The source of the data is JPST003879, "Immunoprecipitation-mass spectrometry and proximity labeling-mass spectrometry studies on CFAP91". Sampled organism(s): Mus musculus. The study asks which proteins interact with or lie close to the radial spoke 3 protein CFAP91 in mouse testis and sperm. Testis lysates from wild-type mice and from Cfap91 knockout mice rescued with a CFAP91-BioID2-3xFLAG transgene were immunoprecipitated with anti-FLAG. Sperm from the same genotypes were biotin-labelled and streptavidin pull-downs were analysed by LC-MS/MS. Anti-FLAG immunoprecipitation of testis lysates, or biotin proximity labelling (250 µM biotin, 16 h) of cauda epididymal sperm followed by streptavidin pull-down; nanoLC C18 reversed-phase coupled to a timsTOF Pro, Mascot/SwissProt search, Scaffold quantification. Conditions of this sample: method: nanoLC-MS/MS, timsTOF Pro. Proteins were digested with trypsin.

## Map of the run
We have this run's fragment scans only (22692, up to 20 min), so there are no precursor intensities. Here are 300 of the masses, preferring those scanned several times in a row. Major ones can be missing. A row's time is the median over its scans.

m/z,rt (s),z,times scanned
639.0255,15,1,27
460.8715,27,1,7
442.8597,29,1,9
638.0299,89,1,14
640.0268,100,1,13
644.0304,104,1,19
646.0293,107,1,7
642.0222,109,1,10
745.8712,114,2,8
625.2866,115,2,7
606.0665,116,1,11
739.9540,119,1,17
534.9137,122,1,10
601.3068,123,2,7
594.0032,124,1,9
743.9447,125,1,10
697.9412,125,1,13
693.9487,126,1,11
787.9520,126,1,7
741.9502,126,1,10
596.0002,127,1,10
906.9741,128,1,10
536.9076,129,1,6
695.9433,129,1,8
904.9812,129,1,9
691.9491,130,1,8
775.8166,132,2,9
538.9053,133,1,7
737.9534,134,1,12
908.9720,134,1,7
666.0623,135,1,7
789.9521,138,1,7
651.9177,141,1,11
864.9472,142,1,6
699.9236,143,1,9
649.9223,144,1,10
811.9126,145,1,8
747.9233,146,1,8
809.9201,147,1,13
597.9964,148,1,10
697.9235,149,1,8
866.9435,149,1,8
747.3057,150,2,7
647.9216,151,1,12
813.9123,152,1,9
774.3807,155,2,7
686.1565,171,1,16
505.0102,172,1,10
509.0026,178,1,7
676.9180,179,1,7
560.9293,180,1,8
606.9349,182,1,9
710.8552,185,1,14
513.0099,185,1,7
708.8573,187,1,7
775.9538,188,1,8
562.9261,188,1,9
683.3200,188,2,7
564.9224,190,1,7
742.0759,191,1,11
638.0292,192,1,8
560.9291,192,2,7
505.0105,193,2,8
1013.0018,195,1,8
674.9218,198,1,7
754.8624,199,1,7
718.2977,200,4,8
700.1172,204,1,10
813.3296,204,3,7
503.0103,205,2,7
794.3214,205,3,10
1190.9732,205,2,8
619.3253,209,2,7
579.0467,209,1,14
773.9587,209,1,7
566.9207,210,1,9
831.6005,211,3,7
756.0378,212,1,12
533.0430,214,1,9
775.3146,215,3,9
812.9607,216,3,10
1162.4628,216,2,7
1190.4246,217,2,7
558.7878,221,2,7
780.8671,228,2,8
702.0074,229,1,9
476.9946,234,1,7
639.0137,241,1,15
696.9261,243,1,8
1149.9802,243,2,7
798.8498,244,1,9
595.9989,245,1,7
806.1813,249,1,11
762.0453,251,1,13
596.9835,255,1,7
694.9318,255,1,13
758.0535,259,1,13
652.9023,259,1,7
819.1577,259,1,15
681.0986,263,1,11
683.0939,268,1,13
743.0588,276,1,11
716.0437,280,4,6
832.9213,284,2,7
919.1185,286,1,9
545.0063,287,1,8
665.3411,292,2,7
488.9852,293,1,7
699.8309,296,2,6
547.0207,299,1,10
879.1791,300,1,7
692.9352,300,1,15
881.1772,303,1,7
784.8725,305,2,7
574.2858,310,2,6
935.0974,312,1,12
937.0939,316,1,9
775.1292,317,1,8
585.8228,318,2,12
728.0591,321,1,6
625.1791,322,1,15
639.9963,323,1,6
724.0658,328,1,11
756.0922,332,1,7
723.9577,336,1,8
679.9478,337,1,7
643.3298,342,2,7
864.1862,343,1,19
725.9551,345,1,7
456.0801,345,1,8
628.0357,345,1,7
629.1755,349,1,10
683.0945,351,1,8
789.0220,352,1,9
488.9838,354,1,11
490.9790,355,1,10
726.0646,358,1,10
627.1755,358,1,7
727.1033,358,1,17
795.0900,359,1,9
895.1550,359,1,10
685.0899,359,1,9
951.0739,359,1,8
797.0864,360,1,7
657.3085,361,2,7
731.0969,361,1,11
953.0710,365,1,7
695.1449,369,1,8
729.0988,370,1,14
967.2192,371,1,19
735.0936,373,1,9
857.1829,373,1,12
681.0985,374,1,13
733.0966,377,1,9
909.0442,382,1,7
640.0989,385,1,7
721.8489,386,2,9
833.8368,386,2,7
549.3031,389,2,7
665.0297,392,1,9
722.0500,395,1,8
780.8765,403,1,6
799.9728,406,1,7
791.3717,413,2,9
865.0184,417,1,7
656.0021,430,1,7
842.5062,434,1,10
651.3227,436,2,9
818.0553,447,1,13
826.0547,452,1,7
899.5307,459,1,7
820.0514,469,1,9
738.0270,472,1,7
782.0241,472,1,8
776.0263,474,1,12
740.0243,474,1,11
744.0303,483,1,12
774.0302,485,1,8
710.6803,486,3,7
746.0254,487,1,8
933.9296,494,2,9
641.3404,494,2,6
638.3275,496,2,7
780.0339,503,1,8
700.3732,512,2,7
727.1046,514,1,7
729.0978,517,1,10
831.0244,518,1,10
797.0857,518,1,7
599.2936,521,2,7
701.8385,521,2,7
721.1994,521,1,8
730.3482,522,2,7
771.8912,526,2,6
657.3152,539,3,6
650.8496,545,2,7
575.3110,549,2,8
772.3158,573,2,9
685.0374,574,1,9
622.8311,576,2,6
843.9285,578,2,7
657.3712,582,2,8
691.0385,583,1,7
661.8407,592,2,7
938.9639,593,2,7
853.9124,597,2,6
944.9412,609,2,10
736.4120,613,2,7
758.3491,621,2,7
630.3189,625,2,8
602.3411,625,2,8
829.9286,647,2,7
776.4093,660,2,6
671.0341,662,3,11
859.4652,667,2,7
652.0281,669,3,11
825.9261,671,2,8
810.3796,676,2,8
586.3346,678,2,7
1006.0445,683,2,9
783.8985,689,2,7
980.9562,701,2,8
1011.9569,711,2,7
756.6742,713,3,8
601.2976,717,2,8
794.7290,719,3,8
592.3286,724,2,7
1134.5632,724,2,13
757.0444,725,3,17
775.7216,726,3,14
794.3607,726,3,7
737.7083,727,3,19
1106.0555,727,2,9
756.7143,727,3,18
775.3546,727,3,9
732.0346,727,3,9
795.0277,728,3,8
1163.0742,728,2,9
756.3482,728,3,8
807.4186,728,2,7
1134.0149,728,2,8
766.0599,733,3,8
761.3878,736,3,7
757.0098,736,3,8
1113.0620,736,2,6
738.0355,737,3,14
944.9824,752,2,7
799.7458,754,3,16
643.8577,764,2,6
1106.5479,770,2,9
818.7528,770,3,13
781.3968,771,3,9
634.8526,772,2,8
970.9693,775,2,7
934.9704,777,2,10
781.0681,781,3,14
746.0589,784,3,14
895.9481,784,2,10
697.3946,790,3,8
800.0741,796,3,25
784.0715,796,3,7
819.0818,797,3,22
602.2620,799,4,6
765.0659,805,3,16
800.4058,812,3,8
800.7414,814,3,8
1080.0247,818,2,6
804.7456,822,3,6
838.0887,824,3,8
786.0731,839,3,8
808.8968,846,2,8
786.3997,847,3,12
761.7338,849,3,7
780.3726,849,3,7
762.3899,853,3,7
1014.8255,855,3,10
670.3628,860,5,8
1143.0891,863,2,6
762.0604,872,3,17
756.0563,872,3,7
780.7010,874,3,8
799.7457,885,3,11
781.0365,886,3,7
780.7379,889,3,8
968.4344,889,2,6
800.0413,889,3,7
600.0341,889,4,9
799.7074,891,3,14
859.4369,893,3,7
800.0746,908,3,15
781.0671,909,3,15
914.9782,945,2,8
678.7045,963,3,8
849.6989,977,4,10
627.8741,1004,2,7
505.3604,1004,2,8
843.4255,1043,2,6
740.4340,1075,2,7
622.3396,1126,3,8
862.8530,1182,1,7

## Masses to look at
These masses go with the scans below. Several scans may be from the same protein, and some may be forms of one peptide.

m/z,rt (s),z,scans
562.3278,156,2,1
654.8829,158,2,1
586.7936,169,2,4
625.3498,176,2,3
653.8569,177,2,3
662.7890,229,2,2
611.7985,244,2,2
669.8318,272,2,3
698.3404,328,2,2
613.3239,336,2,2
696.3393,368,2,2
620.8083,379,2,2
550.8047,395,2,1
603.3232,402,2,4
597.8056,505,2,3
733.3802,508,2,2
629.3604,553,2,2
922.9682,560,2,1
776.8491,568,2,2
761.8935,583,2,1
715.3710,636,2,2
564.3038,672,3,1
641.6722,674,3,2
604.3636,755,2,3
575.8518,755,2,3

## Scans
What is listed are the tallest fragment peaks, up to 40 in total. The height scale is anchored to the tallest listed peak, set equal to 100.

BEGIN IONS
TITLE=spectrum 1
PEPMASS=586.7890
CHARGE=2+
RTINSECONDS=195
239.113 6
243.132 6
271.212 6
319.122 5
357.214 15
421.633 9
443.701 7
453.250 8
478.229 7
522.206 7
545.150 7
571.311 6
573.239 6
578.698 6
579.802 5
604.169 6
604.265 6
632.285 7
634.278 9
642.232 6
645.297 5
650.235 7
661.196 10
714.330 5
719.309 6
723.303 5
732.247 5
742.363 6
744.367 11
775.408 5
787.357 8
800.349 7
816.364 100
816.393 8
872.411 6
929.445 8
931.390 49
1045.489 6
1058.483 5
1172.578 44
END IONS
Fragment matches:
y5 632.285
y6 719.309
y7 816.364
y8 931.390
b3 357.214
Likeliest peptide: KLDPSPEAC[Carbamidomethyl]R
Confidence: 90%
Source protein: Protein phosphatase Slingshot homolog 2 (Ssh2, Q5SW75)

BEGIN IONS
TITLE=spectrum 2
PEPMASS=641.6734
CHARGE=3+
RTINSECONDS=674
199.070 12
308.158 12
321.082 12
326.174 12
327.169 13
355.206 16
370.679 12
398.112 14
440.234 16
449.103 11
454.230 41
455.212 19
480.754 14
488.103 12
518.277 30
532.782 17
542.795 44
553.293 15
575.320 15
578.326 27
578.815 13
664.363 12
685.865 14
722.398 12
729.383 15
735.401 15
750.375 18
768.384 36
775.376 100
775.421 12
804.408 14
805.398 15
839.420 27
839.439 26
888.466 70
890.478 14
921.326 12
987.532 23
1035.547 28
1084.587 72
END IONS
Fragment matches:
y7 775.376
y8 888.466
y9 987.532
y10 1084.587
y10^2 542.795
y11^2 578.326
y13^2 685.865
y14^2 735.401
b4 454.230
b5 553.293
b7 768.384
b8 839.420
b10 1035.547
b16^2 839.439
b3-NH3 308.158
b7-H2O 750.375
Likeliest peptide: QT[Dehydrated]LEVSQAPVIFSHSAAR
Confidence: 20%
Alternative assignments: QTLE[Dehydrated]VSQAPVIFSHSAAR, probability 15%; none of these, probability 65%
Positional isomers that this scan does not fully resolve.
Source protein: Dipeptidase 3 (Dpep3, Q9DA79), if the peptide is right

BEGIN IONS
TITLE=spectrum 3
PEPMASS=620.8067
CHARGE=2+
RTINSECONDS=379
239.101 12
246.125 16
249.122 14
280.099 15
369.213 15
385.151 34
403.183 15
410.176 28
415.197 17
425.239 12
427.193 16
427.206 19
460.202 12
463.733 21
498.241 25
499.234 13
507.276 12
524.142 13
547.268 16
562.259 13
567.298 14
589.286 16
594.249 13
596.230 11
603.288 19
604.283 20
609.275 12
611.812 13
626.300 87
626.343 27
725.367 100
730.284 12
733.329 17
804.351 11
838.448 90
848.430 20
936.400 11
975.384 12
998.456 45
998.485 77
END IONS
Fragment matches:
y3 427.206
y4 498.241
y5 626.300
y6 725.367
y7 838.448
y8 998.485
y3-NH3 410.176
y5-NH3 609.275
b3-H2O 385.151
precursor-H2O^2 611.812
Likeliest peptide: ELC[Carbamidomethyl]LVQAHDR
Confidence: 99%
Source protein: Axonemal dynein light chain domain-containing protein 1 (Axdnd1, Q3UZ57)

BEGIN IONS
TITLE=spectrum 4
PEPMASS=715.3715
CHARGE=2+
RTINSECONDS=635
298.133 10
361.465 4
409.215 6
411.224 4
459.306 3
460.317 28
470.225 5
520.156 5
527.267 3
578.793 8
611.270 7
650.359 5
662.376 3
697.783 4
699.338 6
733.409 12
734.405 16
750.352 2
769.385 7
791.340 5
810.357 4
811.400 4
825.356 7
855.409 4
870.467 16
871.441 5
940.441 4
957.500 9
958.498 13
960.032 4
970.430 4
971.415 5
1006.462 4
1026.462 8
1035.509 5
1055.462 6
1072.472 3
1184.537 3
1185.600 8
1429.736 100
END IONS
Fragment matches:
y4 460.317
y6 662.376
y7 733.409
y8 870.467
y9 957.500
y11 1185.600
b8 855.409
b9 970.430
b7-H2O 750.352
precursor 1429.736
Likeliest peptide: MIDLSHASDTLVK
Confidence: 99%
Source protein: Dipeptidase 3 (Dpep3, Q9DA79)

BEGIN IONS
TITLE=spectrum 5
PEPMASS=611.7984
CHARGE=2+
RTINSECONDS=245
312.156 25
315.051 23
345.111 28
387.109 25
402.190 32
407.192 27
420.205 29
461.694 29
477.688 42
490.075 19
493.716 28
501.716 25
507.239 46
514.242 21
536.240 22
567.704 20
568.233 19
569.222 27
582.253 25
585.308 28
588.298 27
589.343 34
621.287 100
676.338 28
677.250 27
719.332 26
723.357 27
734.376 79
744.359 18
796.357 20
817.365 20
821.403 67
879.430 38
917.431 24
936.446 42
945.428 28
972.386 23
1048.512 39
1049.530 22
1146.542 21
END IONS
Fragment matches:
y4 420.205
y5 507.239
y6 621.287
y7 734.376
y8 821.403
y10 1048.512
b4 402.190
y9-H2O 917.431
Likeliest peptide: SSLNSINSSDAK
Confidence: 99%
Source protein: Dual specificity calcium/calmodulin-dependent 3',5'-cyclic nucleotide phosphodiesterase 1C (Pde1c, Q64338)

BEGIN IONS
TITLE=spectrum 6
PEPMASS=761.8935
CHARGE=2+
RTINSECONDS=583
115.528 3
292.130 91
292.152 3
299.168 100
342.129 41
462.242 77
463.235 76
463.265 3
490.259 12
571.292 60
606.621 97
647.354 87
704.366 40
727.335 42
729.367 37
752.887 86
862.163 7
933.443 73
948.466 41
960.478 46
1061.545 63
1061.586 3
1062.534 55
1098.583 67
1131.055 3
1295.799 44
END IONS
Fragment matches:
y5 490.259
y9 948.466
y10 1061.545
b2 299.168
b3 462.242
b5 704.366
precursor-H2O^2 752.887
Likeliest peptide: [Carbamidomethyl]-LQYLETEVQSAGK
Confidence: 40%
Alternative assignments: none of these, probability 60%
Source protein: Tudor domain-containing protein 6 (Tdrd6, P61407), if the peptide is right

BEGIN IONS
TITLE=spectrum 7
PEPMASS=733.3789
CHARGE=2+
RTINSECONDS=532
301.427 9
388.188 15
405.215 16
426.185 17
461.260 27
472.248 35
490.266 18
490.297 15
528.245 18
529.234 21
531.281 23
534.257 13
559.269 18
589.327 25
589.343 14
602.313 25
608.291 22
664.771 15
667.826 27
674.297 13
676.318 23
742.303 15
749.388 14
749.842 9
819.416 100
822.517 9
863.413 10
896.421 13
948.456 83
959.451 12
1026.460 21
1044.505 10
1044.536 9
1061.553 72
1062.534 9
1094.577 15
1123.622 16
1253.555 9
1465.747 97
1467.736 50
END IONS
Fragment matches:
y5 490.266
y6 589.327
y8 819.416
y9 948.456
y10 1061.553
y10^2 531.281
b3 405.215
y5-H2O 472.248
y10-NH3 1044.536
y12-H2O^2 667.826
b3-NH3 388.188
internal QYLE 534.257
Likeliest peptide: LQYLETEVQSAGK
Confidence: 90%
Source protein: Tudor domain-containing protein 6 (Tdrd6, P61407)

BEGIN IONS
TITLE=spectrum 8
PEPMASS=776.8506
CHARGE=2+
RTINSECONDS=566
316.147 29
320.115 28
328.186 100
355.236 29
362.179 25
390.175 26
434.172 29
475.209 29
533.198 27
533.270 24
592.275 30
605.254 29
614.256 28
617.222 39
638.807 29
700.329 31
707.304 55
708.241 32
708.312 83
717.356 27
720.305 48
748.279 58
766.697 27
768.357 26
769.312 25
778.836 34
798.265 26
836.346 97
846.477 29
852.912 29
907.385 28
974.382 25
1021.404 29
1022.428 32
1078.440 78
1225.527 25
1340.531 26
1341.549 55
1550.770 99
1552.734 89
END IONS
Fragment matches:
y5 592.275
y6 707.304
y7 836.346
y8 907.385
y10 1078.440
y11 1225.527
y12 1340.531
y13^2 720.305
b3 328.186
b7 717.356
y3-NH3 316.147
b7-NH3 700.329
internal FGNA 390.175
Likeliest peptide: LVDFGNAEDC[Carbamidomethyl]VDAK
Confidence: 99%
Source protein: Tudor domain-containing protein 6 (Tdrd6, P61407)

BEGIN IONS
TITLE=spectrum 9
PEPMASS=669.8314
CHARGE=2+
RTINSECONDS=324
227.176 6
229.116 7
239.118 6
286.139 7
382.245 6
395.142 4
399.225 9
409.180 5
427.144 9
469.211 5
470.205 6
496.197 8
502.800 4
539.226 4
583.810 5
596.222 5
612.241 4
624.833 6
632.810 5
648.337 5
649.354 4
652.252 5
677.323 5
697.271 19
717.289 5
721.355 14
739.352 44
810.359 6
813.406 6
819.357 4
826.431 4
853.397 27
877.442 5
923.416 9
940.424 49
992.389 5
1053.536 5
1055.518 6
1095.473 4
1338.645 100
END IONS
Fragment matches:
y6 739.352
y7 853.397
y8 940.424
y10^2 583.810
b3 286.139
b4 399.225
b10 1095.473
y6-H2O 721.355
y8-NH3 923.416
y11-NH3^2 632.810
precursor 1338.645
internal PC[Carbamidomethyl]HT 496.197
Likeliest peptide: GDILSNPC[Carbamidomethyl]HTPK
Confidence: 99%
Source protein: Protein phosphatase Slingshot homolog 2 (Ssh2, Q5SW75)

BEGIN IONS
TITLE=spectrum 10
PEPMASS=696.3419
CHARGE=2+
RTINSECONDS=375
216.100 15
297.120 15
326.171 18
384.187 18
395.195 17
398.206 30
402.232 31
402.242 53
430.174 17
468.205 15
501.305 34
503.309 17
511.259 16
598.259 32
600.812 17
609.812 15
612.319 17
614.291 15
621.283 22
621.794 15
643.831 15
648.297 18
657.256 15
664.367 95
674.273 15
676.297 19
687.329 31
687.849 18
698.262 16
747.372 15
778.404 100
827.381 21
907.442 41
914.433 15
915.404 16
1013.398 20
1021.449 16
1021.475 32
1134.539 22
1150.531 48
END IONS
Fragment matches:
y4 402.232
y5 501.305
y6 664.367
y7 778.404
y8 907.442
y9 1021.475
y9^2 511.259
y10 1150.531
b5-NH3 468.205
precursor-H2O^2 687.329
Likeliest peptide: AGIENENYVGPTK
Confidence: 99%
Source protein: Axonemal dynein light chain domain-containing protein 1 (Axdnd1, Q3UZ57)

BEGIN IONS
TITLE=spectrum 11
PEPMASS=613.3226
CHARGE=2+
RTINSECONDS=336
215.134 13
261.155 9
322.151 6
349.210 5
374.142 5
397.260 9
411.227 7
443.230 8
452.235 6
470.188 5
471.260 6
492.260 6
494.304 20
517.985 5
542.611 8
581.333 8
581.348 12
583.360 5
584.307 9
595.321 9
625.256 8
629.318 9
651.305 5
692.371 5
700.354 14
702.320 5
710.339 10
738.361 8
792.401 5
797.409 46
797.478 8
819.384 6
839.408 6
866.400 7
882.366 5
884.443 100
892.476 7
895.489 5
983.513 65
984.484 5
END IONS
Fragment matches:
y3 397.260
y4 494.304
y5 581.348
y7 797.409
y8 884.443
y9 983.513
y9^2 492.260
y6-H2O 692.371
b4-H2O 411.227
internal SPH 322.151
Likeliest peptide: ELVSSESPHLK
Confidence: 99%
Source protein: Protein phosphatase Slingshot homolog 2 (Ssh2, Q5SW75)

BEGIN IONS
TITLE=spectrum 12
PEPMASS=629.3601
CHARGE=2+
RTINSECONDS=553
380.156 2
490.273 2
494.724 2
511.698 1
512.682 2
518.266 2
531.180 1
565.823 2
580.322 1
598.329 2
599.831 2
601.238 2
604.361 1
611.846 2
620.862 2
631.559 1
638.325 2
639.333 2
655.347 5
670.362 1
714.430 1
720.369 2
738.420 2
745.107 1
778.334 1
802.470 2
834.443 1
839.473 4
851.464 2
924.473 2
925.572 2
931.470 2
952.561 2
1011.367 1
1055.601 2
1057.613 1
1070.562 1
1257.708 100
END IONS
Fragment matches:
y4 490.273
y7 802.470
b5 655.347
b7 839.473
b8 952.561
y9-NH3 1070.562
b5-NH3 638.325
precursor 1257.708
Likeliest peptide: [Carbamidomethyl]-LREQALALMR
Confidence: 30%
Alternative assignments: none of these, probability 70%
Source protein: Dipeptidase 3 (Dpep3, Q9DA79), if the peptide is right

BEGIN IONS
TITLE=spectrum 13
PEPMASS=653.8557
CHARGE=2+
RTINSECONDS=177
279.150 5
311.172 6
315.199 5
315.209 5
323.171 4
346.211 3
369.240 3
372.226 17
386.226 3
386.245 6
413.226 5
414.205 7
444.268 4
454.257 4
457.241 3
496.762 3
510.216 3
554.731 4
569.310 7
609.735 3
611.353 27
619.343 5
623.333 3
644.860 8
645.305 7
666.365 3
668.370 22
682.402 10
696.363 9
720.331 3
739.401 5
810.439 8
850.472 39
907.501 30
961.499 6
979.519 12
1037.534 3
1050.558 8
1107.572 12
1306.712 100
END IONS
Fragment matches:
y3 315.199
y4 386.245
y6 611.353
y7 682.402
y9 850.472
y10 979.519
y11 1050.558
b4 457.241
b7 696.363
b10^2 496.762
y10-H2O 961.499
b3-NH3 311.172
a7 668.370
precursor-H2O^2 644.860
precursor 1306.712
Likeliest peptide: [Carbamidomethyl]-AKAEPAAPQAPAK
Confidence: 70%
Alternative assignments: none of these, probability 30%
Source protein: Myosin light chain 6B (Myl6b, Q8CI43), if the peptide is right

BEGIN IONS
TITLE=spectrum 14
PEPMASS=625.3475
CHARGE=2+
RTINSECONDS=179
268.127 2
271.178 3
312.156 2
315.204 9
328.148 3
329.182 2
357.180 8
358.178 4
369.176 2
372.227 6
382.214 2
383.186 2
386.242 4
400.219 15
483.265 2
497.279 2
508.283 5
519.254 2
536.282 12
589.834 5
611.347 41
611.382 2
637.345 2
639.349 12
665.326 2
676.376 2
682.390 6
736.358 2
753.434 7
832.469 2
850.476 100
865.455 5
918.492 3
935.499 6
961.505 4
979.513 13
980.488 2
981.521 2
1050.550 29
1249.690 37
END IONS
Fragment matches:
y3 315.204
y4 386.242
y6 611.347
y7 682.390
y8 753.434
y9 850.476
y10 979.513
y11 1050.550
y12^2 589.834
b3 271.178
b4 400.219
b5 497.279
b7 639.349
b10 935.499
y10-H2O 961.505
b4-H2O 382.214
b4-NH3 383.186
a4 372.227
precursor 1249.690
internal KAE 329.182
internal AEPA 369.176
internal PAAPQA 536.282
Likeliest peptide: AKAEPAAPQAPAK
Confidence: 99%
Source protein: Myosin light chain 6B (Myl6b, Q8CI43)

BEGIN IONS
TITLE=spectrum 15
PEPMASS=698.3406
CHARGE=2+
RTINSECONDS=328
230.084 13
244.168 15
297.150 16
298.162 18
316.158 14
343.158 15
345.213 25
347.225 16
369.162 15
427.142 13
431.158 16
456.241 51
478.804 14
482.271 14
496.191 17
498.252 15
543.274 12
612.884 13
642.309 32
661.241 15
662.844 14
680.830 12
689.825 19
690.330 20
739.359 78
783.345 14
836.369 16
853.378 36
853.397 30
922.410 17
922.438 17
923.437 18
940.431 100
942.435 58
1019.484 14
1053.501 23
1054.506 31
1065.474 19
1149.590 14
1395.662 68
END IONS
Compared with scan 9, this peptide measures about 57.02 Da heavier. Shared peaks include scan 9's y6, y7 and y8. Shifted by that mass: that scan's b3 to 343.158, b4 to 456.241.
Fragment matches:
y2 244.168
y3 345.213
y4 482.271
y5 642.309
y6 739.359
y7 853.397
y8 940.431
y9 1053.501
b3 343.158
b4 456.241
b5 543.274
y7-NH3 836.369
y8-H2O 922.410
y10-NH3 1149.590
precursor-NH3^2 689.825
precursor 1395.662
precursor-NH3^2+i 690.330
Likeliest peptide: [Carbamidomethyl]-GDILSNPC[Carbamidomethyl]HTPK
Confidence: 70%
Alternative assignments: none of these, probability 30%
Source protein: Protein phosphatase Slingshot homolog 2 (Ssh2, Q5SW75), if the peptide is right

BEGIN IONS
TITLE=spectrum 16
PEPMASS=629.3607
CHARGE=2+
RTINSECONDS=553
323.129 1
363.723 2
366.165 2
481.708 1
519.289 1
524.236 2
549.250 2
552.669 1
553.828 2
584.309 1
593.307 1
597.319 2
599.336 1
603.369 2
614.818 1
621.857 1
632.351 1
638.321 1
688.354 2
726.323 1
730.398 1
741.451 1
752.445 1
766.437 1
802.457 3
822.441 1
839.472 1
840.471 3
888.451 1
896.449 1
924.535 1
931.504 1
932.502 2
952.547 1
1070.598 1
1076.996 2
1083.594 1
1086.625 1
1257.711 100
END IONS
Fragment matches:
y5 603.369
y7 802.457
y8 931.504
b4 584.309
b7 839.472
b8 952.547
b9 1083.594
y9-NH3 1070.598
b5-NH3 638.321
b7-NH3 822.441
precursor 1257.711
Likeliest peptide: [Carbamidomethyl]-LREQALALMR
Confidence: 30%
Alternative assignments: none of these, probability 70%
Source protein: Dipeptidase 3 (Dpep3, Q9DA79), if the peptide is right

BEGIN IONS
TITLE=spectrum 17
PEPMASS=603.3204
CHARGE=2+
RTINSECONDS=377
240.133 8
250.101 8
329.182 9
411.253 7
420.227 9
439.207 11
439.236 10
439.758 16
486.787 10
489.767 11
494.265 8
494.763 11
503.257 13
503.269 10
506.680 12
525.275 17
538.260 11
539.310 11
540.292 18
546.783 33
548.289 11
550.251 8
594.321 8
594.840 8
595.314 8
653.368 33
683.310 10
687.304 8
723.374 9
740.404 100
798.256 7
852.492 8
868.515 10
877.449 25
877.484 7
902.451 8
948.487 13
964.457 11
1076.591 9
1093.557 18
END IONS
Fragment matches:
y3 411.253
y4 540.292
y5 653.368
y6 740.404
y7 877.449
y7^2 439.236
y8 948.487
y9^2 503.269
y10^2 546.783
b4 329.182
y6-NH3 723.374
y9-H2O^2 494.265
y10-NH3^2 538.260
b3-H2O 240.133
precursor-H2O^2 594.321
Likeliest peptide: ISGAHSLEHVR
Confidence: 99%
Source protein: Tudor domain-containing protein 6 (Tdrd6, P61407)

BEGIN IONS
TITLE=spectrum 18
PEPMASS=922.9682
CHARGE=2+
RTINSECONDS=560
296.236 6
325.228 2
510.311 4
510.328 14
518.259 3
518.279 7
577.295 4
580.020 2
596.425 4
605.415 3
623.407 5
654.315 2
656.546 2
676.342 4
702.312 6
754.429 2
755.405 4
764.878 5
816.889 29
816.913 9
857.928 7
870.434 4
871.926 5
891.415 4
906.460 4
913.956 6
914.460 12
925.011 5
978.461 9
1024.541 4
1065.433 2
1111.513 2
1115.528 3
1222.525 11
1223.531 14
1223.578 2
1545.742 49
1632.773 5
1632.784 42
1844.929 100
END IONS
Fragment matches:
y5 518.259
y7 676.342
y9 891.415
y10 978.461
y12 1222.525
y15 1545.742
y16 1632.784
y16^2 816.889
b5 510.328
b6 623.407
y15-NH3^2 764.878
y17-NH3^2 857.928
precursor-H2O^2 913.956
precursor-NH3^2 914.460
precursor 1844.929
y12+i 1223.531
Likeliest peptide: IVSPLIDESSQTGGTGQR
Confidence: 90%
Source protein: Dual specificity calcium/calmodulin-dependent 3',5'-cyclic nucleotide phosphodiesterase 1C (Pde1c, Q64338)

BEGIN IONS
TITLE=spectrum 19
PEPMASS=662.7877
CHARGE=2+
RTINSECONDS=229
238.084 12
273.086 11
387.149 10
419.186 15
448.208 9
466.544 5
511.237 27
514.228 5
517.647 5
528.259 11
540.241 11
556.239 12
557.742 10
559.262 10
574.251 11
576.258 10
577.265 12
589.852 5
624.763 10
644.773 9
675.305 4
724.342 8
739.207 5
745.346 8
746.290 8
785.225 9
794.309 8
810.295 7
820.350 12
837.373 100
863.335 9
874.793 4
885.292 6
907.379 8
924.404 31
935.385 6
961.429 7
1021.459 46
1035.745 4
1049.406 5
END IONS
Fragment matches:
y4 448.208
y5 577.265
y7 837.373
y7^2 419.186
y8 924.404
y9 1021.459
y9^2 511.237
b10 1049.406
y7-NH3 820.350
y8-NH3 907.379
internal PSPYE 574.251
Likeliest peptide: SSEPSPYEGDTR
Confidence: 99%
Source protein: Tudor domain-containing protein 6 (Tdrd6, P61407)

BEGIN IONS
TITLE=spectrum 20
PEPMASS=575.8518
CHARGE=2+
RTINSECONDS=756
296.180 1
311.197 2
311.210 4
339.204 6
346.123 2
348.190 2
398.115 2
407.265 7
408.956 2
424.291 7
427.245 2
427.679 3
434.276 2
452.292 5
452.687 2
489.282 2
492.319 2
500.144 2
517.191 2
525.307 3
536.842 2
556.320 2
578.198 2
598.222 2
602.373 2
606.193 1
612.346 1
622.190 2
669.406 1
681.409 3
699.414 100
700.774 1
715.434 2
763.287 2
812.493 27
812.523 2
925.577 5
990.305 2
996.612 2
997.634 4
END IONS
Fragment matches:
y5 489.282
y6 602.373
y7 699.414
y8 812.493
y9 925.577
y10 996.612
b4 339.204
b5 452.292
y7-H2O 681.409
b5-H2O 434.276
a4 311.210
a5 424.291
internal PALLP 492.319
internal PLSAGV 525.307
Likeliest peptide: GPALLPLSAGVR
Confidence: 99%
Source protein: Tesmin (Tesmin, Q9WTJ6)

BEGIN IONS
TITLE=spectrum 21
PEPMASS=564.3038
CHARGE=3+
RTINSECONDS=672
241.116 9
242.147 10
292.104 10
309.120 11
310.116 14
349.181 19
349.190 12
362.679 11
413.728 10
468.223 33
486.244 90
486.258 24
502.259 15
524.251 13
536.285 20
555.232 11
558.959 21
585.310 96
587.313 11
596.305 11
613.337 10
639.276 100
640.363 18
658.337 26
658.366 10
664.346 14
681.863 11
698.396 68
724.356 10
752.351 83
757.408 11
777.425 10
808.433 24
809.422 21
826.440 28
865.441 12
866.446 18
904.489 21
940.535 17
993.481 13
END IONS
Fragment matches:
y3 349.181
y4 486.244
y5 585.310
y6 698.396
y7 826.440
y7^2 413.728
b5 524.251
b6 639.276
b7 752.351
b8 865.441
b9 993.481
y4-H2O 468.223
y7-H2O 808.433
y7-NH3 809.422
internal IQ 242.147
internal HGD 310.116
Likeliest peptide: DTLHGDIIQLVHSSR
Confidence: 99%
Source protein: Unconventional myosin-VIIa (Myo7a, P97479)

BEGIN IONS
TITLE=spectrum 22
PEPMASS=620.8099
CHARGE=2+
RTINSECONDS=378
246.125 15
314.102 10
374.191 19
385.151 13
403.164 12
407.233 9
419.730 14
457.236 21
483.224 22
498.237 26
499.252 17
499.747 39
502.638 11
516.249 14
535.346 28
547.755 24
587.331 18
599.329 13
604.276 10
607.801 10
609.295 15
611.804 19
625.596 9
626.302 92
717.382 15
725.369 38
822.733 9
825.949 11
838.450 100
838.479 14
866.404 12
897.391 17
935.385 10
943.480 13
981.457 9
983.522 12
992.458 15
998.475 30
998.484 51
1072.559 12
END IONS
Same precursor as scan 3 and at about the same time. Recurring here: scan 3's y4, y5, y6, y7 and y8.
Fragment matches:
y4 498.237
y5 626.302
y6 725.369
y7 838.450
y7^2 419.730
y8 998.484
y8^2 499.747
b3 403.164
b4 516.249
y8-NH3 981.457
b3-H2O 385.151
precursor-H2O^2 611.804
Likeliest peptide: ELC[Carbamidomethyl]LVQAHDR
Confidence: 99%
Source protein: Axonemal dynein light chain domain-containing protein 1 (Axdnd1, Q3UZ57)

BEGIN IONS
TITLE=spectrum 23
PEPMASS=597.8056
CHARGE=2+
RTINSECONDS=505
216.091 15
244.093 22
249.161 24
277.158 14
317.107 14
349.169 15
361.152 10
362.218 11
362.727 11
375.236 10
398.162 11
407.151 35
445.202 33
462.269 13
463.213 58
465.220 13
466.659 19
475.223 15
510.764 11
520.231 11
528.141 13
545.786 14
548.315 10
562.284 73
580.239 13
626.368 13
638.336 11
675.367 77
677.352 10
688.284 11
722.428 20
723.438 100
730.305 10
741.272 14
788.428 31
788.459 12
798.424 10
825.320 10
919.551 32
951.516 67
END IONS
Fragment matches:
y3 349.169
y5 463.213
y6 562.284
y7 675.367
y8 788.459
y9 951.516
b2 244.093
b3 407.151
b4 520.231
y5-H2O 445.202
internal GGSD 317.107
Likeliest peptide: [Carbamidomethyl]-GEYILVGGSDK
Confidence: 70%
Alternative assignments: none of these, probability 30%
Source protein: Intraflagellar transport protein 122 homolog (Ift122, Q6NWV3), if the peptide is right

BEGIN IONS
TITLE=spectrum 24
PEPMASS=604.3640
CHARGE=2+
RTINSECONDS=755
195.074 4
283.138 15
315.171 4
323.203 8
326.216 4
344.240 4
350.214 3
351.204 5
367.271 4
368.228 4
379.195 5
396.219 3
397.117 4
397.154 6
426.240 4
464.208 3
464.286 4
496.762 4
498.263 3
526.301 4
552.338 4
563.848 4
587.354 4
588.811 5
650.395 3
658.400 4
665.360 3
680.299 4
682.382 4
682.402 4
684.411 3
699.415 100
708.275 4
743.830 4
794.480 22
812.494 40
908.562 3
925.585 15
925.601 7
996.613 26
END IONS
Fragment matches:
y7 699.415
y7^2 350.214
y8 812.494
y9 925.585
y10 996.613
b3 283.138
b4 396.219
y7-NH3 682.382
y8-H2O 794.480
y9-NH3 908.562
a4 368.228
Likeliest peptide: [Carbamidomethyl]-GPALLPLSAGVR
Confidence: 35%
Alternative assignments: none of these, probability 65%
Source protein: Tesmin (Tesmin, Q9WTJ6), if the peptide is right

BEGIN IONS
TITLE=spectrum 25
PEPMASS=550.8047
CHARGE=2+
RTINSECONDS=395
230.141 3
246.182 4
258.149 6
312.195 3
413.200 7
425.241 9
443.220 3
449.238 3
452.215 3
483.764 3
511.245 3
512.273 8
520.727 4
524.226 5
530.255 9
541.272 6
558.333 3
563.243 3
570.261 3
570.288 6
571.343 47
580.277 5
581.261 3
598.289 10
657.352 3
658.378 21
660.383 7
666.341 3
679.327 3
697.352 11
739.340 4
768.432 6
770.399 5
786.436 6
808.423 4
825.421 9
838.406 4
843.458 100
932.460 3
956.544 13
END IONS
Fragment matches:
y2 246.182
y5 571.343
y6 658.378
y7 786.436
y8 843.458
y9 956.544
b2 258.149
b4 443.220
b5 530.255
y7-H2O 768.432
b8-NH3 838.406
internal PVEV 425.241
Likeliest peptide: [Carbamidomethyl]-SLGQSPVEVK
Confidence: 85%
Alternative assignments: none of these, probability 15%
Source protein: Dipeptidase 3 (Dpep3, Q9DA79)

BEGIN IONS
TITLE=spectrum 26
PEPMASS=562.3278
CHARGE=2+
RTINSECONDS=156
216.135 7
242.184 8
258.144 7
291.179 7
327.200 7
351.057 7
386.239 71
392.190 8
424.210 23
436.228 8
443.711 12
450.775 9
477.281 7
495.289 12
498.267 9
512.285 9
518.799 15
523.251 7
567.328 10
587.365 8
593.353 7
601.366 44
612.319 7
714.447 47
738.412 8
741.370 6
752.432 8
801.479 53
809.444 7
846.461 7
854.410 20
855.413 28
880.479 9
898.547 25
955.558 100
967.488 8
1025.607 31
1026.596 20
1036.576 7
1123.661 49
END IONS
Fragment matches:
y4 386.239
y6 601.366
y7 714.447
y8 801.479
y9 898.547
y10 955.558
y11 1026.596
b8 738.412
b5-H2O 392.190
internal SK 216.135
Likeliest peptide: PAGPSISKPAAK
Confidence: 99%
Source protein: Myosin light chain 6B (Myl6b, Q8CI43)

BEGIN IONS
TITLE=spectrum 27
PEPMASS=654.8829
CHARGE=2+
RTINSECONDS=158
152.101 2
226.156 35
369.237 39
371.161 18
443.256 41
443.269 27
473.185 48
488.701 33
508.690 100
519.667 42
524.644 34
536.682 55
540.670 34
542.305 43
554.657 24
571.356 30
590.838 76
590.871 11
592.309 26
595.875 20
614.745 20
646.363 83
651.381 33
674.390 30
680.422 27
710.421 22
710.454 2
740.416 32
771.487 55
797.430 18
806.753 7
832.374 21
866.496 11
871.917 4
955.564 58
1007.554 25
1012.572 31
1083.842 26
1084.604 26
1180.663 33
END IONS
Fragment matches: no assignments
Likeliest peptide: not identified

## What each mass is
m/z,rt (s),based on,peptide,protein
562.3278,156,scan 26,PAGPSISKPAAK,Myl6b
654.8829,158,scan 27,unassigned,-
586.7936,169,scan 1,KLDPSPEAC[Carbamidomethyl]R,Ssh2
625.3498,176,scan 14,AKAEPAAPQAPAK,Myl6b
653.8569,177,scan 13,[Carbamidomethyl]-AKAEPAAPQAPAK (uncertain),"Myl6b, if the peptide is right"
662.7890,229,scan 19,SSEPSPYEGDTR,Tdrd6
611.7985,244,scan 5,SSLNSINSSDAK,Pde1c
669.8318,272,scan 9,GDILSNPC[Carbamidomethyl]HTPK,Ssh2
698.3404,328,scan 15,[Carbamidomethyl]-GDILSNPC[Carbamidomethyl]HTPK (uncertain),"Ssh2, if the peptide is right"
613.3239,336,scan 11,ELVSSESPHLK,Ssh2
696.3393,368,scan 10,AGIENENYVGPTK,Axdnd1
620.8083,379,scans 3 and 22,ELC[Carbamidomethyl]LVQAHDR,Axdnd1
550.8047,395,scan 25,[Carbamidomethyl]-SLGQSPVEVK,Dpep3
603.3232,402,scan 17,ISGAHSLEHVR,Tdrd6
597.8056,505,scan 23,[Carbamidomethyl]-GEYILVGGSDK (uncertain),"Ift122, if the peptide is right"
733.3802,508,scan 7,LQYLETEVQSAGK,Tdrd6
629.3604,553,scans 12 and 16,[Carbamidomethyl]-LREQALALMR (only a guess),"Dpep3, if the peptide is right"
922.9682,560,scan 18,IVSPLIDESSQTGGTGQR,Pde1c
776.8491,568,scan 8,LVDFGNAEDC[Carbamidomethyl]VDAK,Tdrd6
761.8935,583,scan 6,[Carbamidomethyl]-LQYLETEVQSAGK (only a guess),"Tdrd6, if the peptide is right"
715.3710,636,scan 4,MIDLSHASDTLVK,Dpep3
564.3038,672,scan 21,DTLHGDIIQLVHSSR,Myo7a
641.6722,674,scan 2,QT[Dehydrated]LEVSQAPVIFSHSAAR (only a guess),"Dpep3, if the peptide is right"
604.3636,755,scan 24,[Carbamidomethyl]-GPALLPLSAGVR (only a guess),"Tesmin, if the peptide is right"
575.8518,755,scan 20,GPALLPLSAGVR,Tesmin

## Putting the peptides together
- Scans 1, 9 and 11: 3 peptides of Protein phosphatase Slingshot homolog 2 (Ssh2, Q5SW75). These scans cover residues 770-781, 1202-1211 and 1277-1287 of its 1423 residues. Scan 15 may belong here too.
- Scans 3, 10 and 22: 2 peptides of Axonemal dynein light chain domain-containing protein 1 (Axdnd1, Q3UZ57). These scans cover residues 232-244 and 333-342 of its 1111 residues.
- Scans 4 and 25: 2 peptides of Dipeptidase 3 (Dpep3, Q9DA79). These scans cover residues 261-273 and 412-421 of its 493 residues. Scans 2, 12 and 16 may belong here too.
- Scans 5 and 18: 2 peptides of Dual specificity calcium/calmodulin-dependent 3',5'-cyclic nucleotide phosphodiesterase 1C (Pde1c, Q64338). These scans cover residues 449-466 and 468-479 of its 706 residues.
- Scans 7, 8, 17 and 19: 4 peptides of Tudor domain-containing protein 6 (Tdrd6, P61407). These scans cover residues 814-825, 842-852, 1547-1559 and 1605-1618 of its 2134 residues. Scan 6 may belong here too.
- Scans 14 and 26: 2 peptides of Myosin light chain 6B (Myl6b, Q8CI43). These scans cover residues 12-23 and 33-45 of its 207 residues. Scan 13 may belong here too.